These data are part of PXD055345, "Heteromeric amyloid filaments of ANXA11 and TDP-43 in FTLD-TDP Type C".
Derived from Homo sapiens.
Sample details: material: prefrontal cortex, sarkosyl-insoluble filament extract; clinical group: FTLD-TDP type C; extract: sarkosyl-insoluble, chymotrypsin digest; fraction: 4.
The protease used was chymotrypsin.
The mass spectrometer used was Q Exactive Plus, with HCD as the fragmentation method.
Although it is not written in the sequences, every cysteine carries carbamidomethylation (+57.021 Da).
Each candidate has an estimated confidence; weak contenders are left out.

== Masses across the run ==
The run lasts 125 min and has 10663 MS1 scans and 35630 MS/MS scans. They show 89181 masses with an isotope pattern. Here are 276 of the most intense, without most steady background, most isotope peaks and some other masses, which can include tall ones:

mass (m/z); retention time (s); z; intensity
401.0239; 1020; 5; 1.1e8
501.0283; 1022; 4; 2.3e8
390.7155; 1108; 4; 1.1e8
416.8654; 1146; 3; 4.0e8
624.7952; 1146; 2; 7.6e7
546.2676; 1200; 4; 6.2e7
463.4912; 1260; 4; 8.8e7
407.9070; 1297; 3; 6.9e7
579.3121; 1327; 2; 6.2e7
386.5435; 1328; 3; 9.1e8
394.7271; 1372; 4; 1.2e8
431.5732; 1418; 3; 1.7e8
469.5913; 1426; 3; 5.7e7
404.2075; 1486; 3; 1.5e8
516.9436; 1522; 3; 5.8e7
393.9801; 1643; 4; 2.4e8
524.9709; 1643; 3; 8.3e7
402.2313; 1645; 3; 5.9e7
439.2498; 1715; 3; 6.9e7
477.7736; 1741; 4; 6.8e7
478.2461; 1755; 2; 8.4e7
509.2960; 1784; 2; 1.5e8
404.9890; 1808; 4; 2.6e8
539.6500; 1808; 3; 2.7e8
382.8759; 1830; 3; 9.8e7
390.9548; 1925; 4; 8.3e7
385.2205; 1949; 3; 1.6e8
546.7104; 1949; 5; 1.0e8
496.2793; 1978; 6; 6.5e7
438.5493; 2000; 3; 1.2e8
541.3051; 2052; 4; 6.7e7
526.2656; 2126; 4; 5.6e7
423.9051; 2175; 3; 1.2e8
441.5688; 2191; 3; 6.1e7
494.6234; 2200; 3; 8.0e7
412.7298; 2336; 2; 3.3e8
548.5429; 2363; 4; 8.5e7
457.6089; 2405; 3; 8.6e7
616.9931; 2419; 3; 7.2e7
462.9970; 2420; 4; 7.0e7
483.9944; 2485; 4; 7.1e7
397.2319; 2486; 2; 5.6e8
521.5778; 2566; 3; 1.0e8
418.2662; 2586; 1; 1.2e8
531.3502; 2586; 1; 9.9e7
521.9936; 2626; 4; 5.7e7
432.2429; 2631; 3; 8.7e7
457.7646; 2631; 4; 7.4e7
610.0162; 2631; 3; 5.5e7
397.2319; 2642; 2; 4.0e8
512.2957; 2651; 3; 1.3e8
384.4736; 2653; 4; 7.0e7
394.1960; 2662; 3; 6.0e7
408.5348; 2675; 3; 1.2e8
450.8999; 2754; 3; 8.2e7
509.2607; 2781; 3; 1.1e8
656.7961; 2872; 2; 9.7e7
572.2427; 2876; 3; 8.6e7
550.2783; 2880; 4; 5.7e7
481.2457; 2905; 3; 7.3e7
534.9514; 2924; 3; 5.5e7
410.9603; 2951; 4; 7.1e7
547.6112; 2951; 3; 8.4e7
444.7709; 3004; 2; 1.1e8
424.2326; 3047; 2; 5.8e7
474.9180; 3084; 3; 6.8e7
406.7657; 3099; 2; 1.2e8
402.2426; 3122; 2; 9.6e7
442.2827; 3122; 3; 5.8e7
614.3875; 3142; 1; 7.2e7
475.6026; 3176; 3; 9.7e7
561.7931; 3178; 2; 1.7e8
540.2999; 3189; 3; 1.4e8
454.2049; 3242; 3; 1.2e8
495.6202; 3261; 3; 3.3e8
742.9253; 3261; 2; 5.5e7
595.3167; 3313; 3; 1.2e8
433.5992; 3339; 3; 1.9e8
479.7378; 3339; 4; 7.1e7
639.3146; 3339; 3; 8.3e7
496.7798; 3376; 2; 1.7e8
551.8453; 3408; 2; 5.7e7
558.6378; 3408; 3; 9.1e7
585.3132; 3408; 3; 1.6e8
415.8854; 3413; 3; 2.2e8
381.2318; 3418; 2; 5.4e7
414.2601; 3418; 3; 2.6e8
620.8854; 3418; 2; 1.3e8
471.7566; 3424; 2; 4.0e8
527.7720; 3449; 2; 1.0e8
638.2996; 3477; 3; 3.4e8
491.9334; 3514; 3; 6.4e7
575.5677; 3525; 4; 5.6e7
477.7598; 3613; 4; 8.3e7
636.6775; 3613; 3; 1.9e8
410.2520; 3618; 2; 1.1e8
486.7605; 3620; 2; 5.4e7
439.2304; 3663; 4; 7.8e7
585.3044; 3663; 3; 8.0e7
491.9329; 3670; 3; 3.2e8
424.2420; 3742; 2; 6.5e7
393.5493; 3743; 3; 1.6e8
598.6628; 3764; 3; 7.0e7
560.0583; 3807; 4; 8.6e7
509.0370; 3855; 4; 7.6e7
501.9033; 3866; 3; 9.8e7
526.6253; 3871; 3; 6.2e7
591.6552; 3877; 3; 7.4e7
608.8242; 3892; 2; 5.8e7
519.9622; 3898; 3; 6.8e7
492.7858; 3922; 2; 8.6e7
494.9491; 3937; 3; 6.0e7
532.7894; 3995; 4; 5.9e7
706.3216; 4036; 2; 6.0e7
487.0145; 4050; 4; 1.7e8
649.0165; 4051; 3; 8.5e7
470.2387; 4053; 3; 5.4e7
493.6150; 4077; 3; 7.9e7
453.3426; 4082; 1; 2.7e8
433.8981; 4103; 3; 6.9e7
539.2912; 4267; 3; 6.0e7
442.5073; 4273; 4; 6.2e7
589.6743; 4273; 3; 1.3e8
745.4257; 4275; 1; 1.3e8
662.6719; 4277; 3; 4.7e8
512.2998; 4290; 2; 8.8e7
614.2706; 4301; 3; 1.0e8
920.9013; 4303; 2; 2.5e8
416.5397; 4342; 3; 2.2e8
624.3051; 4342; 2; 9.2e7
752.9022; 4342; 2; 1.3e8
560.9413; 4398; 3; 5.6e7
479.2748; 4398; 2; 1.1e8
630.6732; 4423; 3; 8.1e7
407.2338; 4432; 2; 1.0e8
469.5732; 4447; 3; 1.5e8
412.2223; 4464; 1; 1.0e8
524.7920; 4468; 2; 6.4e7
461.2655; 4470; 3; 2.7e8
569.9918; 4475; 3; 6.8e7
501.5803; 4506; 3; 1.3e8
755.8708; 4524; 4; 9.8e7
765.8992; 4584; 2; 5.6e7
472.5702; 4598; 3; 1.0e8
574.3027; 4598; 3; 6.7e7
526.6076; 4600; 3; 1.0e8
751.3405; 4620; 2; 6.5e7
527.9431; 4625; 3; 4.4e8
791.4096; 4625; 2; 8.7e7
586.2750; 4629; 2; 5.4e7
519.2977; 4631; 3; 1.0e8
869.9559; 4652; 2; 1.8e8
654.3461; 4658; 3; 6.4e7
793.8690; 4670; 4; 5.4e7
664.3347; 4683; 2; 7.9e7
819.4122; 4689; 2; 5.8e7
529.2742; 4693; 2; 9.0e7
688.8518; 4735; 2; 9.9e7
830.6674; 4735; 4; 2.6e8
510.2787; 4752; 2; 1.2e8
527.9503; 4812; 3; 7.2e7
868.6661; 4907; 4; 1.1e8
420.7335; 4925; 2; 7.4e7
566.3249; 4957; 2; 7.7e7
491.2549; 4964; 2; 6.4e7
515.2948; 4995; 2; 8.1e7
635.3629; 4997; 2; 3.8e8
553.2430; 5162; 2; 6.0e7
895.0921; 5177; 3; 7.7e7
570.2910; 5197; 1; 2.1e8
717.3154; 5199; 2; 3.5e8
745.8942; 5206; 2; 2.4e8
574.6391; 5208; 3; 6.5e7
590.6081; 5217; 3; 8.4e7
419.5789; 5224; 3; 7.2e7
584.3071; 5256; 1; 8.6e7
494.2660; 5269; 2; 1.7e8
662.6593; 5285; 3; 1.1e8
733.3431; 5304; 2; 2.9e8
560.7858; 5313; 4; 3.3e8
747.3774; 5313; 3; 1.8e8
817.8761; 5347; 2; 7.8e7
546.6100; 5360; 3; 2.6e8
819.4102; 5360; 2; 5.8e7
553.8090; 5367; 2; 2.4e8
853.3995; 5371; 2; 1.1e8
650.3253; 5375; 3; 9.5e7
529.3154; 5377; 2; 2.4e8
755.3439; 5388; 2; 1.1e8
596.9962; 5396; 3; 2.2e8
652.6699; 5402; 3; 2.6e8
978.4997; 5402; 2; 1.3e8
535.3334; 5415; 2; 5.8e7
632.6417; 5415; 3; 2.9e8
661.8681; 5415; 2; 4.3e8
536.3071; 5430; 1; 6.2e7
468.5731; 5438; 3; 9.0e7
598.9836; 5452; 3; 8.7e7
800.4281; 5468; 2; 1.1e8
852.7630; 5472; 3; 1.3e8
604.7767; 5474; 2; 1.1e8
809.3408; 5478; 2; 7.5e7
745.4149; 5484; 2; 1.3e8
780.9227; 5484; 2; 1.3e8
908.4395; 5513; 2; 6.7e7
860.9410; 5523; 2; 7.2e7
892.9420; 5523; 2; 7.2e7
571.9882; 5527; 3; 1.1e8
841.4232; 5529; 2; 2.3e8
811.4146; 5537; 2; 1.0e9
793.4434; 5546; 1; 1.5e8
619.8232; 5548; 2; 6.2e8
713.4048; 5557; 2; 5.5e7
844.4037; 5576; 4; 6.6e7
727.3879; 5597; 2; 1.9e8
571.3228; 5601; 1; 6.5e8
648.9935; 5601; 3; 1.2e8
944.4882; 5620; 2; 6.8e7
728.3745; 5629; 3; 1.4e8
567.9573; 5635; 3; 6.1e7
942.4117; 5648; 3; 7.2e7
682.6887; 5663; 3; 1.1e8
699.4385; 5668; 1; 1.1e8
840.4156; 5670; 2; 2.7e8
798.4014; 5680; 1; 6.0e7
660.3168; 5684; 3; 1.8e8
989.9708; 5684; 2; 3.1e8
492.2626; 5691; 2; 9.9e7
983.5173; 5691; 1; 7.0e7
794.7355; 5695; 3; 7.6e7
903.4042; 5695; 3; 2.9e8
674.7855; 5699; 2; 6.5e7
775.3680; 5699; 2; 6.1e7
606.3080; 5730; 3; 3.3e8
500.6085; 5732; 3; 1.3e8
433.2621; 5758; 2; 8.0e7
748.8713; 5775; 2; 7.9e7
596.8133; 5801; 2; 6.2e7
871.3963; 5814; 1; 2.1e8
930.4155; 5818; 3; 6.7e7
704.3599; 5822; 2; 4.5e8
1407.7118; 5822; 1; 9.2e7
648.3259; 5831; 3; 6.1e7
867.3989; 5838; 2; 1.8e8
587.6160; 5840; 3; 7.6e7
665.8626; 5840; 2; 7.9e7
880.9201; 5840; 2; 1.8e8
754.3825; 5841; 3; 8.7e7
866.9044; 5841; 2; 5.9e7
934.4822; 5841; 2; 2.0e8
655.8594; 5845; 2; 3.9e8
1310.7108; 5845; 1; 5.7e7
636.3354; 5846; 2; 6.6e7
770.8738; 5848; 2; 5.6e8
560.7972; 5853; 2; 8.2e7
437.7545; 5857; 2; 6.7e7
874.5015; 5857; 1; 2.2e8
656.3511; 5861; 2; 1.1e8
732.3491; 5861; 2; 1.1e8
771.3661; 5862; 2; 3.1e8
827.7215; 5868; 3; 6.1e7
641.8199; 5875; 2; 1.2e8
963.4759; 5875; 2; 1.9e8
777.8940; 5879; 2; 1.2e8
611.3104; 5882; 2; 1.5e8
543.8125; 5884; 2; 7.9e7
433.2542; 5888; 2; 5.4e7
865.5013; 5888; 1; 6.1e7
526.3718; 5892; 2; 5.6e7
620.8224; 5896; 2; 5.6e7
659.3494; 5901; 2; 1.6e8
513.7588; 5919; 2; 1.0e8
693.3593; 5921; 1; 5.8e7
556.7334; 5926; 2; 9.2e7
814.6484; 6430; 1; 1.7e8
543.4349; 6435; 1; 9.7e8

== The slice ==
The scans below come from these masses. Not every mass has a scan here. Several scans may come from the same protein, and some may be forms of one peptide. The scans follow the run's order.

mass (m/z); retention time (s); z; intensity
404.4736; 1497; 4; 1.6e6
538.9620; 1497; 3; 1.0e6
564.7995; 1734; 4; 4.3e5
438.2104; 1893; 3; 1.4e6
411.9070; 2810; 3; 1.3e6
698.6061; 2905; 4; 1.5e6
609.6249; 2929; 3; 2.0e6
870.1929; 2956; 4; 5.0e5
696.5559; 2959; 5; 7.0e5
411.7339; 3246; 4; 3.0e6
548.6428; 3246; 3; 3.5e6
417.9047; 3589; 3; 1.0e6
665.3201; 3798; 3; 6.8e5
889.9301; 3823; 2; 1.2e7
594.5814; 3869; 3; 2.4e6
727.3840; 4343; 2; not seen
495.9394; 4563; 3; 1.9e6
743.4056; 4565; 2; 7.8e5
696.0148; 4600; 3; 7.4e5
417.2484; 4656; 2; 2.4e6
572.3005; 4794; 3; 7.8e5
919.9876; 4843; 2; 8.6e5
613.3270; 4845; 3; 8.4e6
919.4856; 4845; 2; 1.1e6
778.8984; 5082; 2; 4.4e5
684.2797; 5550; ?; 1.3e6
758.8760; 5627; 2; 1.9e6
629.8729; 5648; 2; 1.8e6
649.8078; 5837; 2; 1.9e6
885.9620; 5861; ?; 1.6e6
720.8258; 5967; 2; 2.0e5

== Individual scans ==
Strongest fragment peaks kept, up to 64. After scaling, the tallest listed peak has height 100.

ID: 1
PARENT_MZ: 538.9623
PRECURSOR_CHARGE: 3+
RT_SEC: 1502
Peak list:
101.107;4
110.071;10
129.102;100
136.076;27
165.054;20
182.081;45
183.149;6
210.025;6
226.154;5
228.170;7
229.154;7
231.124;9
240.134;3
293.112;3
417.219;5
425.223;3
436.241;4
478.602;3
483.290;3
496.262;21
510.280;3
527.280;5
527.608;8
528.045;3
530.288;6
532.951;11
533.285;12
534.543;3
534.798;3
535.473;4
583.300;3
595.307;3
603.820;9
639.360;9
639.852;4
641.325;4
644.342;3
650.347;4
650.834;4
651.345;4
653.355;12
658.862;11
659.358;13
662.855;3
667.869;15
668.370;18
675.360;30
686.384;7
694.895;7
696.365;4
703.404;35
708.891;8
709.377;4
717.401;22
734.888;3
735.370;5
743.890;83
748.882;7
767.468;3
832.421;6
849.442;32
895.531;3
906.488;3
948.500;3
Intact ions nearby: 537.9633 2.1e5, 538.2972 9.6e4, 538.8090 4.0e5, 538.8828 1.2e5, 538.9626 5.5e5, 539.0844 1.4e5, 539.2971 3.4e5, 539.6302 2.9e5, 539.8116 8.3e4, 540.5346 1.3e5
Proposed sequence: KHGRTETIRPASVY (high)
Protein: Carnitine O-palmitoyltransferase 2, mitochondrial (CPT2, P23786)
Explained peaks: a1 = 101.107; Imm-H = 110.071; Imm-Y = 136.076; y1 = 182.081; y13 3+ = 496.262; parent-NH3 3+ = 533.285; b12-H2O 2+ = 658.862; b12-NH3 2+ = 659.358; b12 2+ = 667.869; b12 2+ iso1 = 668.370; y12 2+ = 675.360; b13-NH3 2+ = 708.891; b6 = 709.377; b13 2+ = 717.401; y13-H2O 2+ = 734.888; y13-NH3 2+ = 735.370; y13 2+ = 743.890

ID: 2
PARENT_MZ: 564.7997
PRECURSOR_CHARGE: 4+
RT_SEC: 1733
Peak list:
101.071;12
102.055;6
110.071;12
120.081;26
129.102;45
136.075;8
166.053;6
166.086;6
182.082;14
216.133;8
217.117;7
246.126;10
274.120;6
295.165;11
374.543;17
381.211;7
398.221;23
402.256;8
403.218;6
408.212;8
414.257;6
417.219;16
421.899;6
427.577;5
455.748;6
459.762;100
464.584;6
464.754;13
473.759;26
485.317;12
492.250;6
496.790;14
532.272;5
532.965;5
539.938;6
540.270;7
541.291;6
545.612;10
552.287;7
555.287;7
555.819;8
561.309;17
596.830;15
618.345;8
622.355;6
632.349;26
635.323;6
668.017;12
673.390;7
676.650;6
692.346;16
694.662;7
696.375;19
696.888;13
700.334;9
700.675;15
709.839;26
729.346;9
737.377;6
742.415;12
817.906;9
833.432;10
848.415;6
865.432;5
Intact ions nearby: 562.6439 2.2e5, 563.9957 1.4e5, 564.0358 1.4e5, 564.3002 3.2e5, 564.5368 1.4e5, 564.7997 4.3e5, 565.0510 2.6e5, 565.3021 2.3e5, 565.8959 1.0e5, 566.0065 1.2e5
Proposed sequence: IRKRTAEHEAAQQDLQSKF (very high)
Protein: Kinectin (KTN1, Q86UP2)
Explained peaks: Imm-Q = 101.071; Imm-E = 102.055; Imm-H = 110.071; Imm-F = 120.081; y1 = 166.086; b9 3+ = 374.543; y3 = 381.211; b10 3+ = 398.221; b11 3+ = 421.899; b12 3+ = 464.584; y4-NH3 = 492.250; b8 2+ = 496.790; b14 3+ = 545.612; b9 2+ = 561.309; b10 2+ = 596.830; y5 = 622.355; b11 2+ = 632.349; y12-H2O 2+ = 692.346; b12 2+ = 696.375; y6 = 737.377; b14 2+ = 817.906; y7-NH3 = 848.415; y7 = 865.432

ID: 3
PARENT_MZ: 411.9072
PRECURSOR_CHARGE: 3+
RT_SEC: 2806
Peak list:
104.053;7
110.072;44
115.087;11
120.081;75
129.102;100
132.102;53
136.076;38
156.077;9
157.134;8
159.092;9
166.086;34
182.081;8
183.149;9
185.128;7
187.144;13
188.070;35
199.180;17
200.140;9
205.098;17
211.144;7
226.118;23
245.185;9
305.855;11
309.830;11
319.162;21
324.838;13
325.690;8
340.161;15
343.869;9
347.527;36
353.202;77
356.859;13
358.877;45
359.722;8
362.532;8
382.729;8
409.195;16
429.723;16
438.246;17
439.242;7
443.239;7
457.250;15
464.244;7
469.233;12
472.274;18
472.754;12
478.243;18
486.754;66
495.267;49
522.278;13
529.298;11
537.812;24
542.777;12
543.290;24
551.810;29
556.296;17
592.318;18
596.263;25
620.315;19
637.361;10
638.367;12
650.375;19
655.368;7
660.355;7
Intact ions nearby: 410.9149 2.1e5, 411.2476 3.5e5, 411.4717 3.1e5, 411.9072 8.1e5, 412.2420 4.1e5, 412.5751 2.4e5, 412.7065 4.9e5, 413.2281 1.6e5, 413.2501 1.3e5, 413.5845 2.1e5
Proposed sequence: HRDLKPQNLL (low); or HRDIKPQNLL (low)
Protein: Glycogen synthase kinase-3 beta (GSK3B, P49841) (or a close relative)
Explained peaks (top candidate): Imm-H = 110.072; y1 = 132.102; b3 2+ = 205.098; y2 = 245.185; b5 2+ = 325.690; internal PQN = 340.161; b3 = 409.195; b7 2+ = 438.246; b8-NH3 2+ = 486.754; b8 2+ = 495.267; b4 = 522.278; b9-NH3 2+ = 543.290; b9 2+ = 551.810; b5 = 650.375

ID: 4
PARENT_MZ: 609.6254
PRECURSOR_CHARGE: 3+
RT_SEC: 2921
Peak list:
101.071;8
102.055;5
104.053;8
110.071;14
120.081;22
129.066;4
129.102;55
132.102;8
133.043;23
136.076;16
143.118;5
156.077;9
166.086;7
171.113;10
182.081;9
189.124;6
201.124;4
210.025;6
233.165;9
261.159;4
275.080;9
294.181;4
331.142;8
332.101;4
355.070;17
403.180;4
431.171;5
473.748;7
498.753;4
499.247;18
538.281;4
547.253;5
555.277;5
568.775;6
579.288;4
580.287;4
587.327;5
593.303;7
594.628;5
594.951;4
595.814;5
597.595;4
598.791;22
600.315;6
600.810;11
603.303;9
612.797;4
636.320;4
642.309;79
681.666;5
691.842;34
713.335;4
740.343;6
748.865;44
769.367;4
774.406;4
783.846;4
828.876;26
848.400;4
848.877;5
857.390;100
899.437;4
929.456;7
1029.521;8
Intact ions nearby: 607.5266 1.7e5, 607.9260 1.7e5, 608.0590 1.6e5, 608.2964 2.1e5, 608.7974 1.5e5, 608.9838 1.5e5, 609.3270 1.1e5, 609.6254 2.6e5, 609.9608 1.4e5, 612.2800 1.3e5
Proposed sequence: IGCNVSSYPGRNAREF (very high)
Protein: Carnitine O-palmitoyltransferase 2, mitochondrial (CPT2, P23786)
Explained peaks: Imm-E = 102.055; Imm-F = 120.081; Imm-C(cam) = 133.043; Imm-Y = 136.076; a2 = 143.118; y1 = 166.086; b2 = 171.113; internal CN = 275.080; b3 = 331.142; internal GCN = 332.101; internal GCNV = 431.171; y8 2+ = 473.748; y9 2+ = 555.277; y10 2+ = 598.791; y11 2+ = 642.309; y12 2+ = 691.842; y13-NH3 2+ = 740.343; y13 2+ = 748.865; y6-H2O = 774.406; y14 2+ = 828.876; y15-NH3 2+ = 848.877; y15 2+ = 857.390; y8-NH3 = 929.456

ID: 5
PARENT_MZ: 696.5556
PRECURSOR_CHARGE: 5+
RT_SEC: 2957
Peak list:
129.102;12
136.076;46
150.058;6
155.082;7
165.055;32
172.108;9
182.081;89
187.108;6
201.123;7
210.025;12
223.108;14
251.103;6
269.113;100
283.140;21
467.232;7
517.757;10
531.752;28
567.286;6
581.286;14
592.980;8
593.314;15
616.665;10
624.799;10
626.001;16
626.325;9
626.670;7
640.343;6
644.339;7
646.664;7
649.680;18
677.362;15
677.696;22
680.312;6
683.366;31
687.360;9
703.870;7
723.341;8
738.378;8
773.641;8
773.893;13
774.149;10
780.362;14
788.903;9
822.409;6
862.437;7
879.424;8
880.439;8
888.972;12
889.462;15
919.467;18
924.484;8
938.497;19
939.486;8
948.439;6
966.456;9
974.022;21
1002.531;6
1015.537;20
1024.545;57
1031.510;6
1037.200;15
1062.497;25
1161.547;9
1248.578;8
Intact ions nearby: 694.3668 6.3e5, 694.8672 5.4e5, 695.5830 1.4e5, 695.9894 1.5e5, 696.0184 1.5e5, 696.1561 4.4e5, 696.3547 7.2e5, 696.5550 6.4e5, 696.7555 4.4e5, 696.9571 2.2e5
Proposed sequence: GSMKVSRDKDGSKVTTVVATPGQGPDRPQEVSY via the M+2 peak (high)
Protein: Glycogen synthase kinase-3 beta (GSK3B, P49841)
Explained peaks: Imm-Y = 136.076; internal PG = 155.082; y1 = 182.081; internal VS = 187.108; internal VT = 201.123; y2-H2O = 251.103; y2 = 269.113; internal PGQ = 283.140; b11 2+ = 581.286; b17 3+ = 592.980; b17 3+ iso1 = 593.314; b12 2+ = 624.799; b18 3+ = 626.001; b19 3+ = 649.680; b20 3+ = 683.366; internal PDRPQE = 723.341; b14 2+ = 738.378; b15 2+ = 788.903; b17-NH3 2+ = 880.439; b17 2+ = 888.972; b18 2+ = 938.497; b19 2+ = 974.022; b20-H2O 2+ = 1015.537; b20 2+ = 1024.545; b30 3+ = 1037.200; b11 = 1161.547; b12 = 1248.578

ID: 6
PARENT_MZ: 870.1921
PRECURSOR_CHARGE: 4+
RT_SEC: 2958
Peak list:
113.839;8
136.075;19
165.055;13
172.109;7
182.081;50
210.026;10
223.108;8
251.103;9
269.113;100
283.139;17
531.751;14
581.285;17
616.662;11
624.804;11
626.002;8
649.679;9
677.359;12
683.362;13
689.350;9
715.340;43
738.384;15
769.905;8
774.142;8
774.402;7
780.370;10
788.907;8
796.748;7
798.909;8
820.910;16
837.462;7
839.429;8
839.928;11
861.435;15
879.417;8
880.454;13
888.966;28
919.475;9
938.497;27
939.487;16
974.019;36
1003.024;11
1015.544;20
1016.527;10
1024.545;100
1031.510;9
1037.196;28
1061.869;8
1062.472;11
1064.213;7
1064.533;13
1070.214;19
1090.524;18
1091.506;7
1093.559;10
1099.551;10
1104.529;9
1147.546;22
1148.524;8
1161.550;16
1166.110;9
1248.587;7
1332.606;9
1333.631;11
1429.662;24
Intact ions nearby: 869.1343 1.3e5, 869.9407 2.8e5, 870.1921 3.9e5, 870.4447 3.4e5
Proposed sequence: GSMKVSRDKDGSKVTTVVATPGQGPDRPQEVSY via the M+1 peak (very high)
Protein: Glycogen synthase kinase-3 beta (GSK3B, P49841)
Explained peaks: Imm-Y = 136.075; y1 = 182.081; y2-H2O = 251.103; y2 = 269.113; internal PGQ = 283.139; b11 2+ = 581.285; b12 2+ = 624.804; b18 3+ = 626.002; b19 3+ = 649.679; b20 3+ = 683.362; y13 2+ = 715.340; b14 2+ = 738.384; b15 2+ = 788.907; b16 2+ = 839.429; b16 2+ iso1 = 839.928; b8 = 861.435; b17-NH3 2+ = 880.454; b17 2+ = 888.966; b18 2+ = 938.497; b19 2+ = 974.019; b20-H2O 2+ = 1015.544; b20 2+ = 1024.545; b30 3+ = 1037.196; b31 3+ = 1070.214; y9 = 1090.524; b10 = 1104.529; y10 = 1147.546; b11 = 1161.550; b12 = 1248.587; y12 = 1332.606; y13 = 1429.662

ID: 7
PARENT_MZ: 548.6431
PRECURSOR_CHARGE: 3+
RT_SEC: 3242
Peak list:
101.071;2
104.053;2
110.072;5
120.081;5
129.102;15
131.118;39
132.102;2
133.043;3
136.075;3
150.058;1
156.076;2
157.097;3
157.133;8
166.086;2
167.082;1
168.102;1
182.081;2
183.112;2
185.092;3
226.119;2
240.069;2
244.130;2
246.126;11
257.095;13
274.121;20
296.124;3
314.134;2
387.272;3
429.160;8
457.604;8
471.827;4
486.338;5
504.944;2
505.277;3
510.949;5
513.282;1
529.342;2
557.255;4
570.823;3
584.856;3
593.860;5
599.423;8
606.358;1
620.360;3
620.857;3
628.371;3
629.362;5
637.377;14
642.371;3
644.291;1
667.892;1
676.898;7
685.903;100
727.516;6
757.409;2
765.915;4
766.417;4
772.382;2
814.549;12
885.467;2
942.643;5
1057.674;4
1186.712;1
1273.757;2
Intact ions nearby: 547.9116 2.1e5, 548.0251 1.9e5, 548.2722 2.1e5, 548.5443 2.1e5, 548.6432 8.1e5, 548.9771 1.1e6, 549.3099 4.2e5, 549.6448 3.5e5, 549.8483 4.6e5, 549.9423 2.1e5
Proposed sequence: LCPSEDKSKIVRVL (very high)
Protein: SR-related and CTD-associated factor 4 (SCAF4, O95104)
Explained peaks: y1 = 132.102; Imm-C(cam) = 133.043; internal PS-CO = 157.097; internal PS-H2O = 167.082; internal PS = 185.092; internal DK = 244.130; a2 = 246.126; b2 = 274.121; internal PSE-H2O = 296.124; internal PSE = 314.134; y3 = 387.272; internal PSED = 429.160; y12 3+ = 457.604; y8 2+ = 471.827; y4 = 486.338; y13 3+ = 510.949; y9 2+ = 529.342; internal PSEDK = 557.255; y10-H2O 2+ = 584.856; y10 2+ = 593.860; y5 = 599.423; y11-H2O 2+ = 628.371; y11 2+ = 637.377; internal PSEDKS = 644.291; y12-H2O 2+ = 676.898; y12 2+ = 685.903; y6 = 727.516; y13-NH3 2+ = 757.409; y13 2+ = 765.915; y13 2+ iso1 = 766.417; y7 = 814.549; y8 = 942.643; y9 = 1057.674; y10 = 1186.712

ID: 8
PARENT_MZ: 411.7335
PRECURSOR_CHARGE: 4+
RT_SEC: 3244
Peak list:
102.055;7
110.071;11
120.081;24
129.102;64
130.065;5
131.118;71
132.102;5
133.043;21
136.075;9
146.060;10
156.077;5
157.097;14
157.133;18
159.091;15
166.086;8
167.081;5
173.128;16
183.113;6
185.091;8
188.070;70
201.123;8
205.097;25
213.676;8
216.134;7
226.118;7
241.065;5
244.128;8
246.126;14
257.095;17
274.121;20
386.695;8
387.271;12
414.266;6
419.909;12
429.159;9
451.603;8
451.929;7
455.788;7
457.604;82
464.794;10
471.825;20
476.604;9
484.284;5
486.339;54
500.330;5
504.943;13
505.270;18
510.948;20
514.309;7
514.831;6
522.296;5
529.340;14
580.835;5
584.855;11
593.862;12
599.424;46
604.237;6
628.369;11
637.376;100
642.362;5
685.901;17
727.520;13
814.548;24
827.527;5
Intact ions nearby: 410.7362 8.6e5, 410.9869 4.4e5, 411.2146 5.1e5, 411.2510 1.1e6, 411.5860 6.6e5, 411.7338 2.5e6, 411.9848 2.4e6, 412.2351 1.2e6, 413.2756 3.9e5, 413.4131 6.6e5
The same neutral mass as scan 7, at another charge and at about the same time. Recurring here: that scan's y7, y8 2+, y9 2+, y10 2+, y11 2+, y12 2+, y12 3+ and y13 3+.
Proposed sequence: LCPSEDKSKIVRVL (very high)
Protein: SR-related and CTD-associated factor 4 (SCAF4, O95104)
Explained peaks: Imm-E = 102.055; y1 = 132.102; Imm-C(cam) = 133.043; internal PS-CO = 157.097; internal PS-H2O = 167.081; internal PS = 185.091; internal KS = 216.134; internal DK = 244.128; a2 = 246.126; b2 = 274.121; y3 = 387.271; internal PSED = 429.159; y12 3+ = 457.604; y8 2+ = 471.825; y4 = 486.339; b13 3+ = 504.943; y13 3+ = 510.948; y9 2+ = 529.340; y10-H2O 2+ = 584.855; y10 2+ = 593.862; y5 = 599.424; y11-H2O 2+ = 628.369; y11 2+ = 637.376; y12 2+ = 685.901; y6 = 727.520; y7 = 814.548

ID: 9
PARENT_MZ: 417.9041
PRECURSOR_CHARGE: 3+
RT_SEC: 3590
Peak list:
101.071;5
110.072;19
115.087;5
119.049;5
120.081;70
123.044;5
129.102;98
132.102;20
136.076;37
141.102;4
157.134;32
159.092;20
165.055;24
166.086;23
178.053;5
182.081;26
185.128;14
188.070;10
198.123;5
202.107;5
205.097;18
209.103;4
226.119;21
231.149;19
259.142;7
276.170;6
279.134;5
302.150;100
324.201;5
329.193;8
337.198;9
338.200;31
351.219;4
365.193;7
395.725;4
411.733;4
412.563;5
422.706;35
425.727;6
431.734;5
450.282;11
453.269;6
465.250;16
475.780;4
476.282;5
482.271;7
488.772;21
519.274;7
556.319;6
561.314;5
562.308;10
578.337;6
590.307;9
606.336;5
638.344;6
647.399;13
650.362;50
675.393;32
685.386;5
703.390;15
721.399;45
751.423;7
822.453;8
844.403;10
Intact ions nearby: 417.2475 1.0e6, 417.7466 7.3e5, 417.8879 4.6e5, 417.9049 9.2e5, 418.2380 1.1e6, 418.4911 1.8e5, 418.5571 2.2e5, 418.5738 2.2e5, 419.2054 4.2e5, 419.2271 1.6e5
Proposed sequence: KFPQIKAHPW (very high)
Protein: Glycogen synthase kinase-3 beta (GSK3B, P49841) (or a close relative)
Explained peaks: Imm-Q = 101.071; Imm-H = 110.072; Imm-F = 120.081; Imm-W = 159.092; y1 = 205.097; b2-NH3 = 259.142; b2 = 276.170; y2 = 302.150; internal KAH = 337.198; y7-NH3 2+ = 431.734; internal IKAH = 450.282; b8 2+ = 475.780; b8 2+ iso1 = 476.282; y8 2+ = 488.772; y9 2+ = 562.308; y5 = 638.344; internal PQIKAH = 675.393; y6 = 751.423

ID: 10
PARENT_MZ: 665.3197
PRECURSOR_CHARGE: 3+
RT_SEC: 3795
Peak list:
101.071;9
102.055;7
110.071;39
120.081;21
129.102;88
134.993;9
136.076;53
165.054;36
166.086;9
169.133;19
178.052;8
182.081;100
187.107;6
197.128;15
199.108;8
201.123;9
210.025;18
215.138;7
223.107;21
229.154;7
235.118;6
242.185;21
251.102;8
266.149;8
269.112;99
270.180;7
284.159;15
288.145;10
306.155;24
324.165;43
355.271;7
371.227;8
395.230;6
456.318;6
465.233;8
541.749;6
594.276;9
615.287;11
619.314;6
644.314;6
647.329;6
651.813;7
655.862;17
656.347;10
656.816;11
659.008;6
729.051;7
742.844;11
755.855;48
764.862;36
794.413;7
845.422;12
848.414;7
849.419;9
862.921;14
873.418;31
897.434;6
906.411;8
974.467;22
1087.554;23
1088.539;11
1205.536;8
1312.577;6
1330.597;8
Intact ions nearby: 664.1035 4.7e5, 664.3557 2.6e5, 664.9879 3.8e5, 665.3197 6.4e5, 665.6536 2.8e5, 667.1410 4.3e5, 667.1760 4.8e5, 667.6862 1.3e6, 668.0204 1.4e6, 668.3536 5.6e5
Proposed sequence: VSHPPTPNDHFTPTPVSY via the M+1 peak (very high)
Protein: Glutamate receptor ionotropic, NMDA 1 (GRIN1, Q05586)
Explained peaks: Imm-H = 110.071; Imm-F = 120.081; Imm-Y = 136.076; internal PV-CO = 169.133; y1 = 182.081; b2 = 187.107; internal PV = 197.128; internal PT = 199.108; internal HP = 235.118; y2-H2O = 251.102; internal PVS-H2O = 266.149; y2 = 269.112; internal PVS = 284.159; b3-H2O = 306.155; b3 = 324.165; internal PTPV = 395.230; y4 = 465.233; b10 2+ = 541.749; b11 2+ = 615.287; b6 = 619.314; b14-H2O 2+ = 755.855; b14 2+ = 764.862; b16 2+ = 862.921; b17-H2O 2+ = 897.434

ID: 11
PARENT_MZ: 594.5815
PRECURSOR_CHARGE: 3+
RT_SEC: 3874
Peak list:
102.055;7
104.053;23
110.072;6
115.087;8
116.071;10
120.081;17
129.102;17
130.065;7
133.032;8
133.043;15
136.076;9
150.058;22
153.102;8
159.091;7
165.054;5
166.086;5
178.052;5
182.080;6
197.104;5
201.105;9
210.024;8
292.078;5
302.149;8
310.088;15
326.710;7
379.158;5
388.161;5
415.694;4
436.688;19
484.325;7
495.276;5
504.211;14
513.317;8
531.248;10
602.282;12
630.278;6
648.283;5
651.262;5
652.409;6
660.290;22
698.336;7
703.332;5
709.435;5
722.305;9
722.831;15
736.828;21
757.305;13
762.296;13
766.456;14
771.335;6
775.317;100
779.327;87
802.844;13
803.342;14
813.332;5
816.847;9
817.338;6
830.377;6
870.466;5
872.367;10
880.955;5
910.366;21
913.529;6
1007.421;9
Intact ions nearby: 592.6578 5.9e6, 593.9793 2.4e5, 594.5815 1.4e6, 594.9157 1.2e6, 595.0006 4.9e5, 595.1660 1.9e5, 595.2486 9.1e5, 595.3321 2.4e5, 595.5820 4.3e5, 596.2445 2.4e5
Proposed sequence: GRMWEDPMGARGQCM (very high)
Protein: A-kinase anchor protein 8-like (AKAP8L, Q9ULX6)
Explained peaks: Imm-E = 102.055; Imm-M = 104.053; Imm-C(cam) = 133.043; y1 = 150.058; Imm-W = 159.091; b2-NH3 = 197.104; y2-H2O = 292.078; y2 = 310.088; b6-H2O 2+ = 379.158; b6 2+ = 388.161; b7 2+ = 436.688; y9 2+ = 504.211; b4 = 531.248; y5 = 651.262; b5 = 660.290; y6 = 722.305; b13 2+ = 736.828; b6-H2O = 757.305; y7-NH3 = 762.296; b6 = 775.317; y7 = 779.327; b14 2+ = 816.847; b7 = 872.367; y8 = 910.366; y9 = 1007.421

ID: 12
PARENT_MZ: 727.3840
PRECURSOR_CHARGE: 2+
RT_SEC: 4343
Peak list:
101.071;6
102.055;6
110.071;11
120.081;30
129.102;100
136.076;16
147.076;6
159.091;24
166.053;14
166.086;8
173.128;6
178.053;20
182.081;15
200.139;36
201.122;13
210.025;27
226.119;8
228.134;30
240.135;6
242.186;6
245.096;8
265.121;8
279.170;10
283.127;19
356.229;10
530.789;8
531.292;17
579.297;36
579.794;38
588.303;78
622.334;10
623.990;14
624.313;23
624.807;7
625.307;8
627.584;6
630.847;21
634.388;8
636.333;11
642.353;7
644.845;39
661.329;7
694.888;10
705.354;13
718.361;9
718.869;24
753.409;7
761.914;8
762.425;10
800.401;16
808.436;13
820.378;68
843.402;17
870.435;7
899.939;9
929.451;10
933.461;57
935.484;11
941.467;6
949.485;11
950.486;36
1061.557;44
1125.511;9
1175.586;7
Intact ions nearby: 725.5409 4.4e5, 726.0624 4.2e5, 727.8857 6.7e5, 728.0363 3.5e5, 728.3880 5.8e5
Proposed sequence: SSTTRATDLKNLF (very high)
Protein: Scaffold attachment factor B1 (SAFB, Q15424) (or a close relative)
Explained peaks: Imm-F = 120.081; a2 = 147.076; y1 = 166.086; internal NL-CO = 200.139; internal NL = 228.134; internal LK = 242.186; y2 = 279.170; internal LKN = 356.229; y9-NH3 2+ = 530.789; b11-H2O 2+ = 579.297; b11-NH3 2+ = 579.794; b11 2+ = 588.303; y5 = 634.388; b12-NH3 2+ = 636.333; b12 2+ = 644.845; b7 = 705.354; parent-NH3 2+ = 718.869; b8 = 820.378; b9 = 933.461; b10 = 1061.557

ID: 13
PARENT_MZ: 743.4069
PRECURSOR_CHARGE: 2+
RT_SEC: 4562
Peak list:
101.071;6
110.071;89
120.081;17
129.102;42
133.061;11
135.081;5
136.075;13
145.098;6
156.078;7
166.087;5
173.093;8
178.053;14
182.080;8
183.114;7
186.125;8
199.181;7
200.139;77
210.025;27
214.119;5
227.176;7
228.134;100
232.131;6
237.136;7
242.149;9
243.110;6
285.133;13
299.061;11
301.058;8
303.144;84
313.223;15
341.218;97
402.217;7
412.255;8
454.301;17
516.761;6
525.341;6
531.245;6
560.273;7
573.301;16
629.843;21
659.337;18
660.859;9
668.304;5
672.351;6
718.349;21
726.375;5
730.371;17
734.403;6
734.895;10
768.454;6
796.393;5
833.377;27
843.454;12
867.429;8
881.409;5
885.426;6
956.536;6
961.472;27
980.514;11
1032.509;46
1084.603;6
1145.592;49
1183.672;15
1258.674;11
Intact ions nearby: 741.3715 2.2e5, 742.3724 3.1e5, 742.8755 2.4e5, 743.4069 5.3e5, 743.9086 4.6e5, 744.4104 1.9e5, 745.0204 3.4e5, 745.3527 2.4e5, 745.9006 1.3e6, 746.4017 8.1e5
Proposed sequence: NLIIAKDGSTAVHF (very high)
Protein: Carnitine O-palmitoyltransferase 2, mitochondrial (CPT2, P23786)
Explained peaks: Imm-H = 110.071; Imm-F = 120.081; internal TA-CO = 145.098; y1 = 166.087; internal TA = 173.093; internal LI-CO = 199.181; a2 = 200.139; internal LI = 227.176; b2 = 228.134; internal VH = 237.136; y2-H2O = 285.133; y2 = 303.144; a3 = 313.223; b3 = 341.218; y3 = 402.217; b4 = 454.301; y10 2+ = 516.761; b5 = 525.341; y11 2+ = 573.301; y12 2+ = 629.843; b13 2+ = 660.859; y7 = 718.349; parent-H2O 2+ = 734.403; parent-NH3 2+ = 734.895; b7 = 768.454; y8 = 833.377; y9 = 961.472; y10 = 1032.509; b11 = 1084.603; y11 = 1145.592; b12 = 1183.672; y12 = 1258.674

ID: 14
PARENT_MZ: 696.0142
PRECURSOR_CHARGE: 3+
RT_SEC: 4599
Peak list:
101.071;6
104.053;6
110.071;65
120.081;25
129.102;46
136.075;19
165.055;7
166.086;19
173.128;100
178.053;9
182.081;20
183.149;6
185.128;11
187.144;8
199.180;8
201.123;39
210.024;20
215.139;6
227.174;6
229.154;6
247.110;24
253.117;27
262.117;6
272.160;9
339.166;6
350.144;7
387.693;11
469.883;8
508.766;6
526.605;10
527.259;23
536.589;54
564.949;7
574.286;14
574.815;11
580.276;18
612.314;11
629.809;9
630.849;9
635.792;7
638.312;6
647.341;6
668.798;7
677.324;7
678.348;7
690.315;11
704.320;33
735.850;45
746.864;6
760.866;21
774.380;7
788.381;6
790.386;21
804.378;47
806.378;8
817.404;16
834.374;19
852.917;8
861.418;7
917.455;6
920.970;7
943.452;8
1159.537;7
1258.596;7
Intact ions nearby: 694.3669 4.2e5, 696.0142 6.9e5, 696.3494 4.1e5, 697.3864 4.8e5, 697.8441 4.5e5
Proposed sequence: unknown

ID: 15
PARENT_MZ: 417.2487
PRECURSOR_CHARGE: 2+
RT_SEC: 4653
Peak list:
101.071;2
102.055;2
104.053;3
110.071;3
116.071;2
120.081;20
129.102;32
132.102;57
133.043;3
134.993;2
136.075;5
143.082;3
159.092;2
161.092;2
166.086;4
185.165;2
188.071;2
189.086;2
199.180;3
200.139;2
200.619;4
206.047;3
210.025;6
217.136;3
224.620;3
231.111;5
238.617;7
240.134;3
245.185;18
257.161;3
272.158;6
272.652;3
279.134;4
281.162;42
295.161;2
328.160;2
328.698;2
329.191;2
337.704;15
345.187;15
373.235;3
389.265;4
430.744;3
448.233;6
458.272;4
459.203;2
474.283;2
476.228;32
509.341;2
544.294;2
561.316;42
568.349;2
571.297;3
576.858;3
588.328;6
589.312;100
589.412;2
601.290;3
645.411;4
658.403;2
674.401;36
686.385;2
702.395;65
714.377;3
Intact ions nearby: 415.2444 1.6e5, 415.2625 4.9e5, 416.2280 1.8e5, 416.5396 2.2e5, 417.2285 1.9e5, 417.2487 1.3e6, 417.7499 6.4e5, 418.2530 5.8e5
Proposed sequence: STRMILL (moderate)
Protein: NADH-ubiquinone oxidoreductase chain 5 (MT-ND5, P03915), if the peptide is right
Explained peaks: Imm-M = 104.053; y1 = 132.102; a2 = 161.092; b2 = 189.086; b4 2+ = 238.617; y2 = 245.185; b5 2+ = 295.161; b3-NH3 = 328.160; b3 = 345.187; a4 = 448.233; b4-NH3 = 459.203; b4 = 476.228; a5 = 561.316; b5-H2O = 571.297; b5 = 589.312; y5 = 645.411; a6 = 674.401; b6 = 702.395

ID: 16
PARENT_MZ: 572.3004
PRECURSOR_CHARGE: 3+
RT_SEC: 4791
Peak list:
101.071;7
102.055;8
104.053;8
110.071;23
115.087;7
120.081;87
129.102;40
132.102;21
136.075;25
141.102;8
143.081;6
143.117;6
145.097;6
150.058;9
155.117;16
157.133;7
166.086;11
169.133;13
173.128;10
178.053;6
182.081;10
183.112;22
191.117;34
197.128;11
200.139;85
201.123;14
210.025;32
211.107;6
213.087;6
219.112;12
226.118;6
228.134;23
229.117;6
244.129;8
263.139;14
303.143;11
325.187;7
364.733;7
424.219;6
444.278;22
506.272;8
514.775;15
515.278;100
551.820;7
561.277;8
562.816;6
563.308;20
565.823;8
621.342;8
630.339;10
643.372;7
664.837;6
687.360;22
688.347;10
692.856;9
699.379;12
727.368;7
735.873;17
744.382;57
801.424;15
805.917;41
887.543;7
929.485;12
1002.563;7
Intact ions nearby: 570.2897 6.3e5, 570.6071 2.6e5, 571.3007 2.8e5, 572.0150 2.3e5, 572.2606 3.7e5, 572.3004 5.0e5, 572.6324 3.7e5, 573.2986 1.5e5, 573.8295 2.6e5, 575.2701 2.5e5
Proposed sequence: NLNNEQDIRKMGGLL (very high)
Protein: NADH-ubiquinone oxidoreductase chain 5 (MT-ND5, P03915)
Explained peaks: Imm-Q = 101.071; Imm-E = 102.055; Imm-M = 104.053; y1 = 132.102; a2 = 200.139; b2-NH3 = 211.107; b2 = 228.134; y8 2+ = 444.278; y10 2+ = 565.823; y11-H2O 2+ = 621.342; y11 2+ = 630.339; y12 2+ = 687.360; y13 2+ = 744.382; y8 = 887.543; y9 = 1002.563

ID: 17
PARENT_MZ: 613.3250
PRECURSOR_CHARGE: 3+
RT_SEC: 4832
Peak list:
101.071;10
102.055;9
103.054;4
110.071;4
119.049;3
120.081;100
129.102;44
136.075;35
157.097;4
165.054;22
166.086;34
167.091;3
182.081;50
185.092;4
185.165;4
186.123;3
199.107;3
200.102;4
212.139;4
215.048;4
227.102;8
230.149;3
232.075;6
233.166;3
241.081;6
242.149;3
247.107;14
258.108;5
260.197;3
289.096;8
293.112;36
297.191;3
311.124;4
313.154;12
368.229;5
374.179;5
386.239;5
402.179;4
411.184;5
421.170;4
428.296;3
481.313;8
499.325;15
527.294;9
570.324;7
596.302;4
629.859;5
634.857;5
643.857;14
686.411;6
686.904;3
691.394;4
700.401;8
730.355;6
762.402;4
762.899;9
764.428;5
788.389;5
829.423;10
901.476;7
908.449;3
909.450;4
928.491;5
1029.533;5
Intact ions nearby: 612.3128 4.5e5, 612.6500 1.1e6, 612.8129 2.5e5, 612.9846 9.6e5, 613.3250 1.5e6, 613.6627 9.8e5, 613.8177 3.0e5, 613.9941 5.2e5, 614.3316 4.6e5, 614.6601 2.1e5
Proposed sequence: VGTKLPKQTADFLQEY (very high)
Protein: A-kinase anchor protein 8-like (AKAP8L, Q9ULX6)
Explained peaks: Imm-Q = 101.071; Imm-E = 102.055; Imm-F = 120.081; a2 = 129.102; Imm-Y = 136.075; b2 = 157.097; y1 = 182.081; a3 = 230.149; internal LQ = 242.149; internal QE = 258.108; y2-H2O = 293.112; y2 = 311.124; b4-H2O = 368.229; b4 = 386.239; y3-H2O = 421.170; b5-H2O = 481.313; b5 = 499.325; b11 2+ = 570.324; b12-H2O 2+ = 634.857; b12 2+ = 643.857; b13-H2O 2+ = 691.394; b13 2+ = 700.401; b14 2+ = 764.428

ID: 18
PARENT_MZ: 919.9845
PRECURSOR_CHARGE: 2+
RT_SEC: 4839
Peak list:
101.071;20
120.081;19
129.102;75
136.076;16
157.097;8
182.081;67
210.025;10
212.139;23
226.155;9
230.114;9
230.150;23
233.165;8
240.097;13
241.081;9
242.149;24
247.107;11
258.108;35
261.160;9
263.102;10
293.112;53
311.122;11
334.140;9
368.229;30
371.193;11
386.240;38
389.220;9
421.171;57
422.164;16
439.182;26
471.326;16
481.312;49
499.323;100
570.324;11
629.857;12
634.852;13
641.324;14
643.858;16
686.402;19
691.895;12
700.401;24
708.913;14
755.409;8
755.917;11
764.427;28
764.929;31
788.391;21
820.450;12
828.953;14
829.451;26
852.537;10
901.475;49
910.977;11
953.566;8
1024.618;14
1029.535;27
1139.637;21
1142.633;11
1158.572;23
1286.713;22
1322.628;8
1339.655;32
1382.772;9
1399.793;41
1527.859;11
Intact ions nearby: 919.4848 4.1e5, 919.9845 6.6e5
Proposed sequence: VGTKLPKQTADFLQEY via the M+1 peak (very high)
Protein: A-kinase anchor protein 8-like (AKAP8L, Q9ULX6)
Explained peaks: Imm-Q = 101.071; Imm-F = 120.081; a2 = 129.102; Imm-Y = 136.076; b2 = 157.097; y1 = 182.081; internal PK = 226.155; internal QT = 230.114; a3 = 230.150; internal FL-CO = 233.165; internal QE-H2O = 240.097; internal LQ = 242.149; internal QE = 258.108; internal FL = 261.160; internal DF = 263.102; y2-H2O = 293.112; y2 = 311.122; internal ADF = 334.140; b4-H2O = 368.229; internal LQE = 371.193; b4 = 386.240; internal FLQ = 389.220; y3-H2O = 421.171; y3 = 439.182; a5 = 471.326; b5-H2O = 481.312; b5 = 499.323; b11 2+ = 570.324; b12-H2O 2+ = 634.852; internal PKQTAD = 641.324; b12 2+ = 643.858; b13-NH3 2+ = 691.895; b13 2+ = 700.401; b14-NH3 2+ = 755.917; b14 2+ = 764.427; b14 2+ iso1 = 764.929; b15 2+ = 828.953; b15 2+ iso1 = 829.451; b8 = 852.537; parent-NH3 2+ = 910.977; b9 = 953.566; b10 = 1024.618; b11 = 1139.637; b12 = 1286.713; y11-NH3 = 1322.628; y11 = 1339.655; b13-NH3 = 1382.772; b13 = 1399.793; b14 = 1527.859

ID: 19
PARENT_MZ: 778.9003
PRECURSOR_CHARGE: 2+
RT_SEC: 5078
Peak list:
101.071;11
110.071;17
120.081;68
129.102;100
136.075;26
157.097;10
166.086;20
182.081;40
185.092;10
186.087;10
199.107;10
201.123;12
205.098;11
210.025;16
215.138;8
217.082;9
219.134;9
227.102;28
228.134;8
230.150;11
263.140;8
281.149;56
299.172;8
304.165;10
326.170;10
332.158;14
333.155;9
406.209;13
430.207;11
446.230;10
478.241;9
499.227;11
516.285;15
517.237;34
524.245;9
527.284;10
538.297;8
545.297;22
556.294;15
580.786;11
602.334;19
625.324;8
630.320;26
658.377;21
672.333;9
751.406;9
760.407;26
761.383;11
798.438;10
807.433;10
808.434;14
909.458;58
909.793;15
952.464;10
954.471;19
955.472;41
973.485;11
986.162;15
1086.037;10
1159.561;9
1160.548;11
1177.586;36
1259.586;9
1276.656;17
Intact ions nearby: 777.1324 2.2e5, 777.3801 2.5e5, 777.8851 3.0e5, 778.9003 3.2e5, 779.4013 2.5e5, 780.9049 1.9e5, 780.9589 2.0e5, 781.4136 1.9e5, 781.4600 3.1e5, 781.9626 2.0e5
Proposed sequence: TDTKVIGNGSFGVVY (very high)
Protein: Glycogen synthase kinase-3 beta (GSK3B, P49841)
Explained peaks: Imm-F = 120.081; Imm-Y = 136.075; y1 = 182.081; b2 = 217.082; y2-H2O = 263.140; y2 = 281.149; internal FGV = 304.165; b4 = 446.230; b10-H2O 2+ = 478.241; b5-H2O = 527.284; b5 = 545.297; b12-NH3 2+ = 580.786; b13-NH3 2+ = 630.320; b6 = 658.377; b10-H2O = 955.472; b10 = 973.485; b12-H2O = 1159.561; b12-NH3 = 1160.548; b12 = 1177.586; b13 = 1276.656

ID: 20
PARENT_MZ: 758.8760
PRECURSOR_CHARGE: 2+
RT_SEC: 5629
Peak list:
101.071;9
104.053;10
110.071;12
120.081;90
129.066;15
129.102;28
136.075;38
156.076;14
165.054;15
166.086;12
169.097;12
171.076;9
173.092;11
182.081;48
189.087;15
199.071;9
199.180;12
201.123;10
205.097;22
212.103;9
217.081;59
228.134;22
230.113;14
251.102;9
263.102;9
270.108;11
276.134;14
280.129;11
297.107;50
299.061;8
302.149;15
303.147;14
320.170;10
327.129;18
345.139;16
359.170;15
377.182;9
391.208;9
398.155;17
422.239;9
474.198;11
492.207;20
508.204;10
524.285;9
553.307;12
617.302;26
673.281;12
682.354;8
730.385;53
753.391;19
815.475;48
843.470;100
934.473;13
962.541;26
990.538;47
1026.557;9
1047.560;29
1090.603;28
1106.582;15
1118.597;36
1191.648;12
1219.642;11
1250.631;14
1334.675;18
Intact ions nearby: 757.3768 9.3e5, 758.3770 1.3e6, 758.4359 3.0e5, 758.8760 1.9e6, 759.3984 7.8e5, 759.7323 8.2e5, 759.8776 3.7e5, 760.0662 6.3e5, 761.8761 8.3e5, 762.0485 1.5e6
Proposed sequence: YRAPELIFGATDY via the M+1 peak (very high)
Protein: Glycogen synthase kinase-3 beta (GSK3B, P49841) (or a close relative)
Explained peaks: internal GA-CO = 101.071; Imm-F = 120.081; internal GA = 129.066; Imm-Y = 136.075; internal AP = 169.097; internal AT = 173.092; y1 = 182.081; internal TD-CO = 189.087; internal TD-H2O = 199.071; internal FG = 205.097; internal GAT-H2O = 212.103; internal TD = 217.081; internal GAT = 230.113; internal FGA = 276.134; y2 = 297.107; b2-NH3 = 303.147; b2 = 320.170; internal GATD = 345.139; internal FGAT = 377.182; b3 = 391.208; y3 = 398.155; b7 2+ = 422.239; y5-H2O = 508.204; b9 2+ = 524.285; b5 = 617.302; y6 = 673.281; b6 = 730.385; a7 = 815.475; b7 = 843.470; a8 = 962.541; b8 = 990.538; b9 = 1047.560; a10 = 1090.603; b10 = 1118.597; a11 = 1191.648; b11 = 1219.642; b12 = 1334.675

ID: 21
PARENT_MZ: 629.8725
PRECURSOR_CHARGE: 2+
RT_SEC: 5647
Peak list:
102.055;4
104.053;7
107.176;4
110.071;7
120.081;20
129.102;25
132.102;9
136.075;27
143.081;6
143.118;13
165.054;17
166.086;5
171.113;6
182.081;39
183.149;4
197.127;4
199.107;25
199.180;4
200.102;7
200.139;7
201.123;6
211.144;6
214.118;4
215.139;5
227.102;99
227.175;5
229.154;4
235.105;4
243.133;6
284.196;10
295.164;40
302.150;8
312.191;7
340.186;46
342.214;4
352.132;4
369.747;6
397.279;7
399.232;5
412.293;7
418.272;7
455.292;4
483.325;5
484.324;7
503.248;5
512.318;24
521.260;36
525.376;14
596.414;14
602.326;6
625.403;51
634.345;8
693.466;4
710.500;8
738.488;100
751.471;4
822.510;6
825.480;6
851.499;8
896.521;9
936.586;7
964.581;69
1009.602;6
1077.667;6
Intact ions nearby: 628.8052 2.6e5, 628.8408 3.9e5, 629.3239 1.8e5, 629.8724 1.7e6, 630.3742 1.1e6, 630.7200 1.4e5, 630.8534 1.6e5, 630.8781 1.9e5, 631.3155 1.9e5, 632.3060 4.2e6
Proposed sequence: AAAKGIILPELY (very high)
Protein: Carnitine O-palmitoyltransferase 2, mitochondrial (CPT2, P23786)
Explained peaks: Imm-E = 102.055; Imm-Y = 136.075; b2 = 143.081; internal GI-CO = 143.118; internal GI = 171.113; y1 = 182.081; internal LP-CO = 183.149; internal PE-CO = 199.107; internal II-CO = 199.180; internal AK = 200.139; internal LP = 211.144; b3 = 214.118; internal EL-CO = 215.139; internal PE = 227.102; internal II = 227.175; internal EL = 243.133; internal GII = 284.196; y2 = 295.164; internal LPE = 340.186; b4 = 342.214; b8 2+ = 369.747; internal GIIL = 397.279; b5 = 399.232; internal KGII = 412.293; b9 2+ = 418.272; a6 = 484.324; y4-H2O = 503.248; b6 = 512.318; y4 = 521.260; b7 = 625.403; y5 = 634.345; b8 = 738.488; a10 = 936.586; b10 = 964.581; b11 = 1077.667

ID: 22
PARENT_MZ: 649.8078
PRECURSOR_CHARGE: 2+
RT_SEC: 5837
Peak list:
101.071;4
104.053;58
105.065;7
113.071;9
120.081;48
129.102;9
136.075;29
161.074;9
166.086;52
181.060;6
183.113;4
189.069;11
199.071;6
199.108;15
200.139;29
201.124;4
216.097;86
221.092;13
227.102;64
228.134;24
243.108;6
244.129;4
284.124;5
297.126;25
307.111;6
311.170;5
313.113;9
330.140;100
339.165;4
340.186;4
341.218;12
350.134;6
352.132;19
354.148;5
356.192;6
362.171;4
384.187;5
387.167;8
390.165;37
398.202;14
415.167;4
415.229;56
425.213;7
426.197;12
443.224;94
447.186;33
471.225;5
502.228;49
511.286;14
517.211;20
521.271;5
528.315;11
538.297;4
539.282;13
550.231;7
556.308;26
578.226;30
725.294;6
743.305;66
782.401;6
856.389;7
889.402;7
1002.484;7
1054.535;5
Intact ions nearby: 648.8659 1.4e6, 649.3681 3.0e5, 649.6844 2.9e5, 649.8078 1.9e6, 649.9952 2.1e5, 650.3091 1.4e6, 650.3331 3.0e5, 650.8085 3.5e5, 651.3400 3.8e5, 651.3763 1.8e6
Proposed sequence: SQNIIPEYGMF (very high)
Protein: A-kinase anchor protein 8-like (AKAP8L, Q9ULX6)
Explained peaks: Imm-Q = 101.071; Imm-M = 104.053; Imm-F = 120.081; Imm-Y = 136.075; internal GM-CO = 161.074; y1 = 166.086; internal GM = 189.069; b2-NH3 = 199.071; internal PE-CO = 199.108; internal NI-CO = 200.139; b2 = 216.097; internal YG = 221.092; internal PE = 227.102; internal NI = 228.134; internal QN = 243.108; y2 = 297.126; b3-NH3 = 313.113; b3 = 330.140; internal IPE = 340.186; internal NII = 341.218; internal EYG = 350.134; internal YGM = 352.132; y3 = 354.148; internal QNI = 356.192; internal PEY = 390.165; a4 = 415.229; b4-H2O = 425.213; b4-NH3 = 426.197; b4 = 443.224; internal PEYG = 447.186; y4 = 517.211; a5 = 528.315; b5-H2O = 538.297; b5-NH3 = 539.282; b5 = 556.308; internal PEYGM = 578.226; y6-H2O = 725.294; y6 = 743.305; b7 = 782.401; y7 = 856.389; b9 = 1002.484

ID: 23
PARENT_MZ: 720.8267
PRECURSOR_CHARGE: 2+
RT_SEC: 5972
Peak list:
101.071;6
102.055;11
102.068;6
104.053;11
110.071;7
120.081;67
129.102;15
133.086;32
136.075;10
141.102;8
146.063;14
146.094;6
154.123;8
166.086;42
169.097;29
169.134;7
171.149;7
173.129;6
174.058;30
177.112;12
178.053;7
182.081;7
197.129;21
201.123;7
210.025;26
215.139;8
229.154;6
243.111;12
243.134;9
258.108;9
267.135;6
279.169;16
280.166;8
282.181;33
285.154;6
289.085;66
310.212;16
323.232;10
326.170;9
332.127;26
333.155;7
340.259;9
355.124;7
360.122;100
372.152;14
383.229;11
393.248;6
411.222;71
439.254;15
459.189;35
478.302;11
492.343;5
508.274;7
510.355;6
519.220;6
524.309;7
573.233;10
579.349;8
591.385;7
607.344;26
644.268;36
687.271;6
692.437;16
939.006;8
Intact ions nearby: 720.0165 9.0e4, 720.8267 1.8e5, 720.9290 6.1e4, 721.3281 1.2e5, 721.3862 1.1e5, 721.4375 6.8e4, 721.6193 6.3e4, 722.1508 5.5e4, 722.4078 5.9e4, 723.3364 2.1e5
Proposed sequence: [Acetyl]-MDAVNAFNQELF (very high)
Protein: SR-related and CTD-associated factor 4 (SCAF4, O95104)
Explained peaks: Imm-Q = 101.071; Imm-E = 102.055; Imm-M = 104.053; Imm-F = 120.081; a1 = 146.063; y1 = 166.086; b1 = 174.058; internal EL-CO = 215.139; internal EL = 243.134; internal QE = 258.108; y2 = 279.169; internal AVN = 285.154; b2 = 289.085; a3 = 332.127; internal NAF = 333.155; b3 = 360.122; internal NQE = 372.152; b4 = 459.189; internal FNQE = 519.220; b5 = 573.233; b6 = 644.268

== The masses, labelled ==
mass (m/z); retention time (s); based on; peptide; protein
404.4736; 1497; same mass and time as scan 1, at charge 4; KHGRTETIRPASVY; CPT2
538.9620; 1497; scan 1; KHGRTETIRPASVY; CPT2
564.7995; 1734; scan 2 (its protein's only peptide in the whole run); IRKRTAEHEAAQQDLQSKF; KTN1 (rests on one peptide)
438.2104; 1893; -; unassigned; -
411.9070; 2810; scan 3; HRDLKPQNLL (I or L uncertain); GSK3B (or a close relative)
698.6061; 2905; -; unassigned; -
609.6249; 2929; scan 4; IGCNVSSYPGRNAREF; CPT2
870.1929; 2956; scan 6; GSMKVSRDKDGSKVTTVVATPGQGPDRPQEVSY via the M+1 peak; GSK3B
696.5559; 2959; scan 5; GSMKVSRDKDGSKVTTVVATPGQGPDRPQEVSY via the M+2 peak; GSK3B
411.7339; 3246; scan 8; LCPSEDKSKIVRVL; SCAF4
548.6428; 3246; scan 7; LCPSEDKSKIVRVL; SCAF4
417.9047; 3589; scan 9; KFPQIKAHPW; GSK3B (or a close relative)
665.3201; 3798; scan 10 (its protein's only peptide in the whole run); VSHPPTPNDHFTPTPVSY via the M+1 peak; GRIN1 (rests on one peptide)
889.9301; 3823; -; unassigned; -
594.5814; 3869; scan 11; GRMWEDPMGARGQCM; AKAP8L
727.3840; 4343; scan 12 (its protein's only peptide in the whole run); SSTTRATDLKNLF; SAFB (or a close relative) (rests on one peptide)
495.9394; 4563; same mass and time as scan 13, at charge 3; NLIIAKDGSTAVHF; CPT2
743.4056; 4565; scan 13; NLIIAKDGSTAVHF; CPT2
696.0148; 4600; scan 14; unassigned; -
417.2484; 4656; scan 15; STRMILL (uncertain); MT-ND5, if the peptide is right
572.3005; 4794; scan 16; NLNNEQDIRKMGGLL; MT-ND5
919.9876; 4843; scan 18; VGTKLPKQTADFLQEY via the M+1 peak; AKAP8L
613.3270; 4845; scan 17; VGTKLPKQTADFLQEY; AKAP8L
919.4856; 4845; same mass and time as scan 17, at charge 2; VGTKLPKQTADFLQEY; AKAP8L
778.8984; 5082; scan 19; TDTKVIGNGSFGVVY; GSK3B
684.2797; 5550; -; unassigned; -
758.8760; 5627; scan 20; YRAPELIFGATDY via the M+1 peak; GSK3B (or a close relative)
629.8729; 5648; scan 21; AAAKGIILPELY; CPT2
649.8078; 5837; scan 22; SQNIIPEYGMF; AKAP8L
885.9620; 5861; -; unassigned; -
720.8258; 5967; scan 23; [Acetyl]-MDAVNAFNQELF; SCAF4

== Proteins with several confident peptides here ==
- Scans 1, 4, 13 and 21: 4 peptides of Carnitine O-palmitoyltransferase 2, mitochondrial (CPT2, P23786). These scans cover residues 357-370, 495-508, 563-574 and 621-636 of its 658 residues.
- Scans 3, 5, 6, 9, 19 and 20: 5 peptides of Glycogen synthase kinase-3 beta (GSK3B, P49841). These scans cover residues 24-71, 179-188, 222-234 and 292-301 of its 420 residues. 3 of the peptides could also come from a close relative.
- Scans 7, 8 and 23: 2 peptides of SR-related and CTD-associated factor 4 (SCAF4, O95104). These scans cover residues 1-12 and 101-114 of its 1147 residues.
- Scans 11, 17, 18 and 22: 3 peptides of A-kinase anchor protein 8-like (AKAP8L, Q9ULX6). These scans cover residues 198-212, 223-233 and 420-435 of its 646 residues.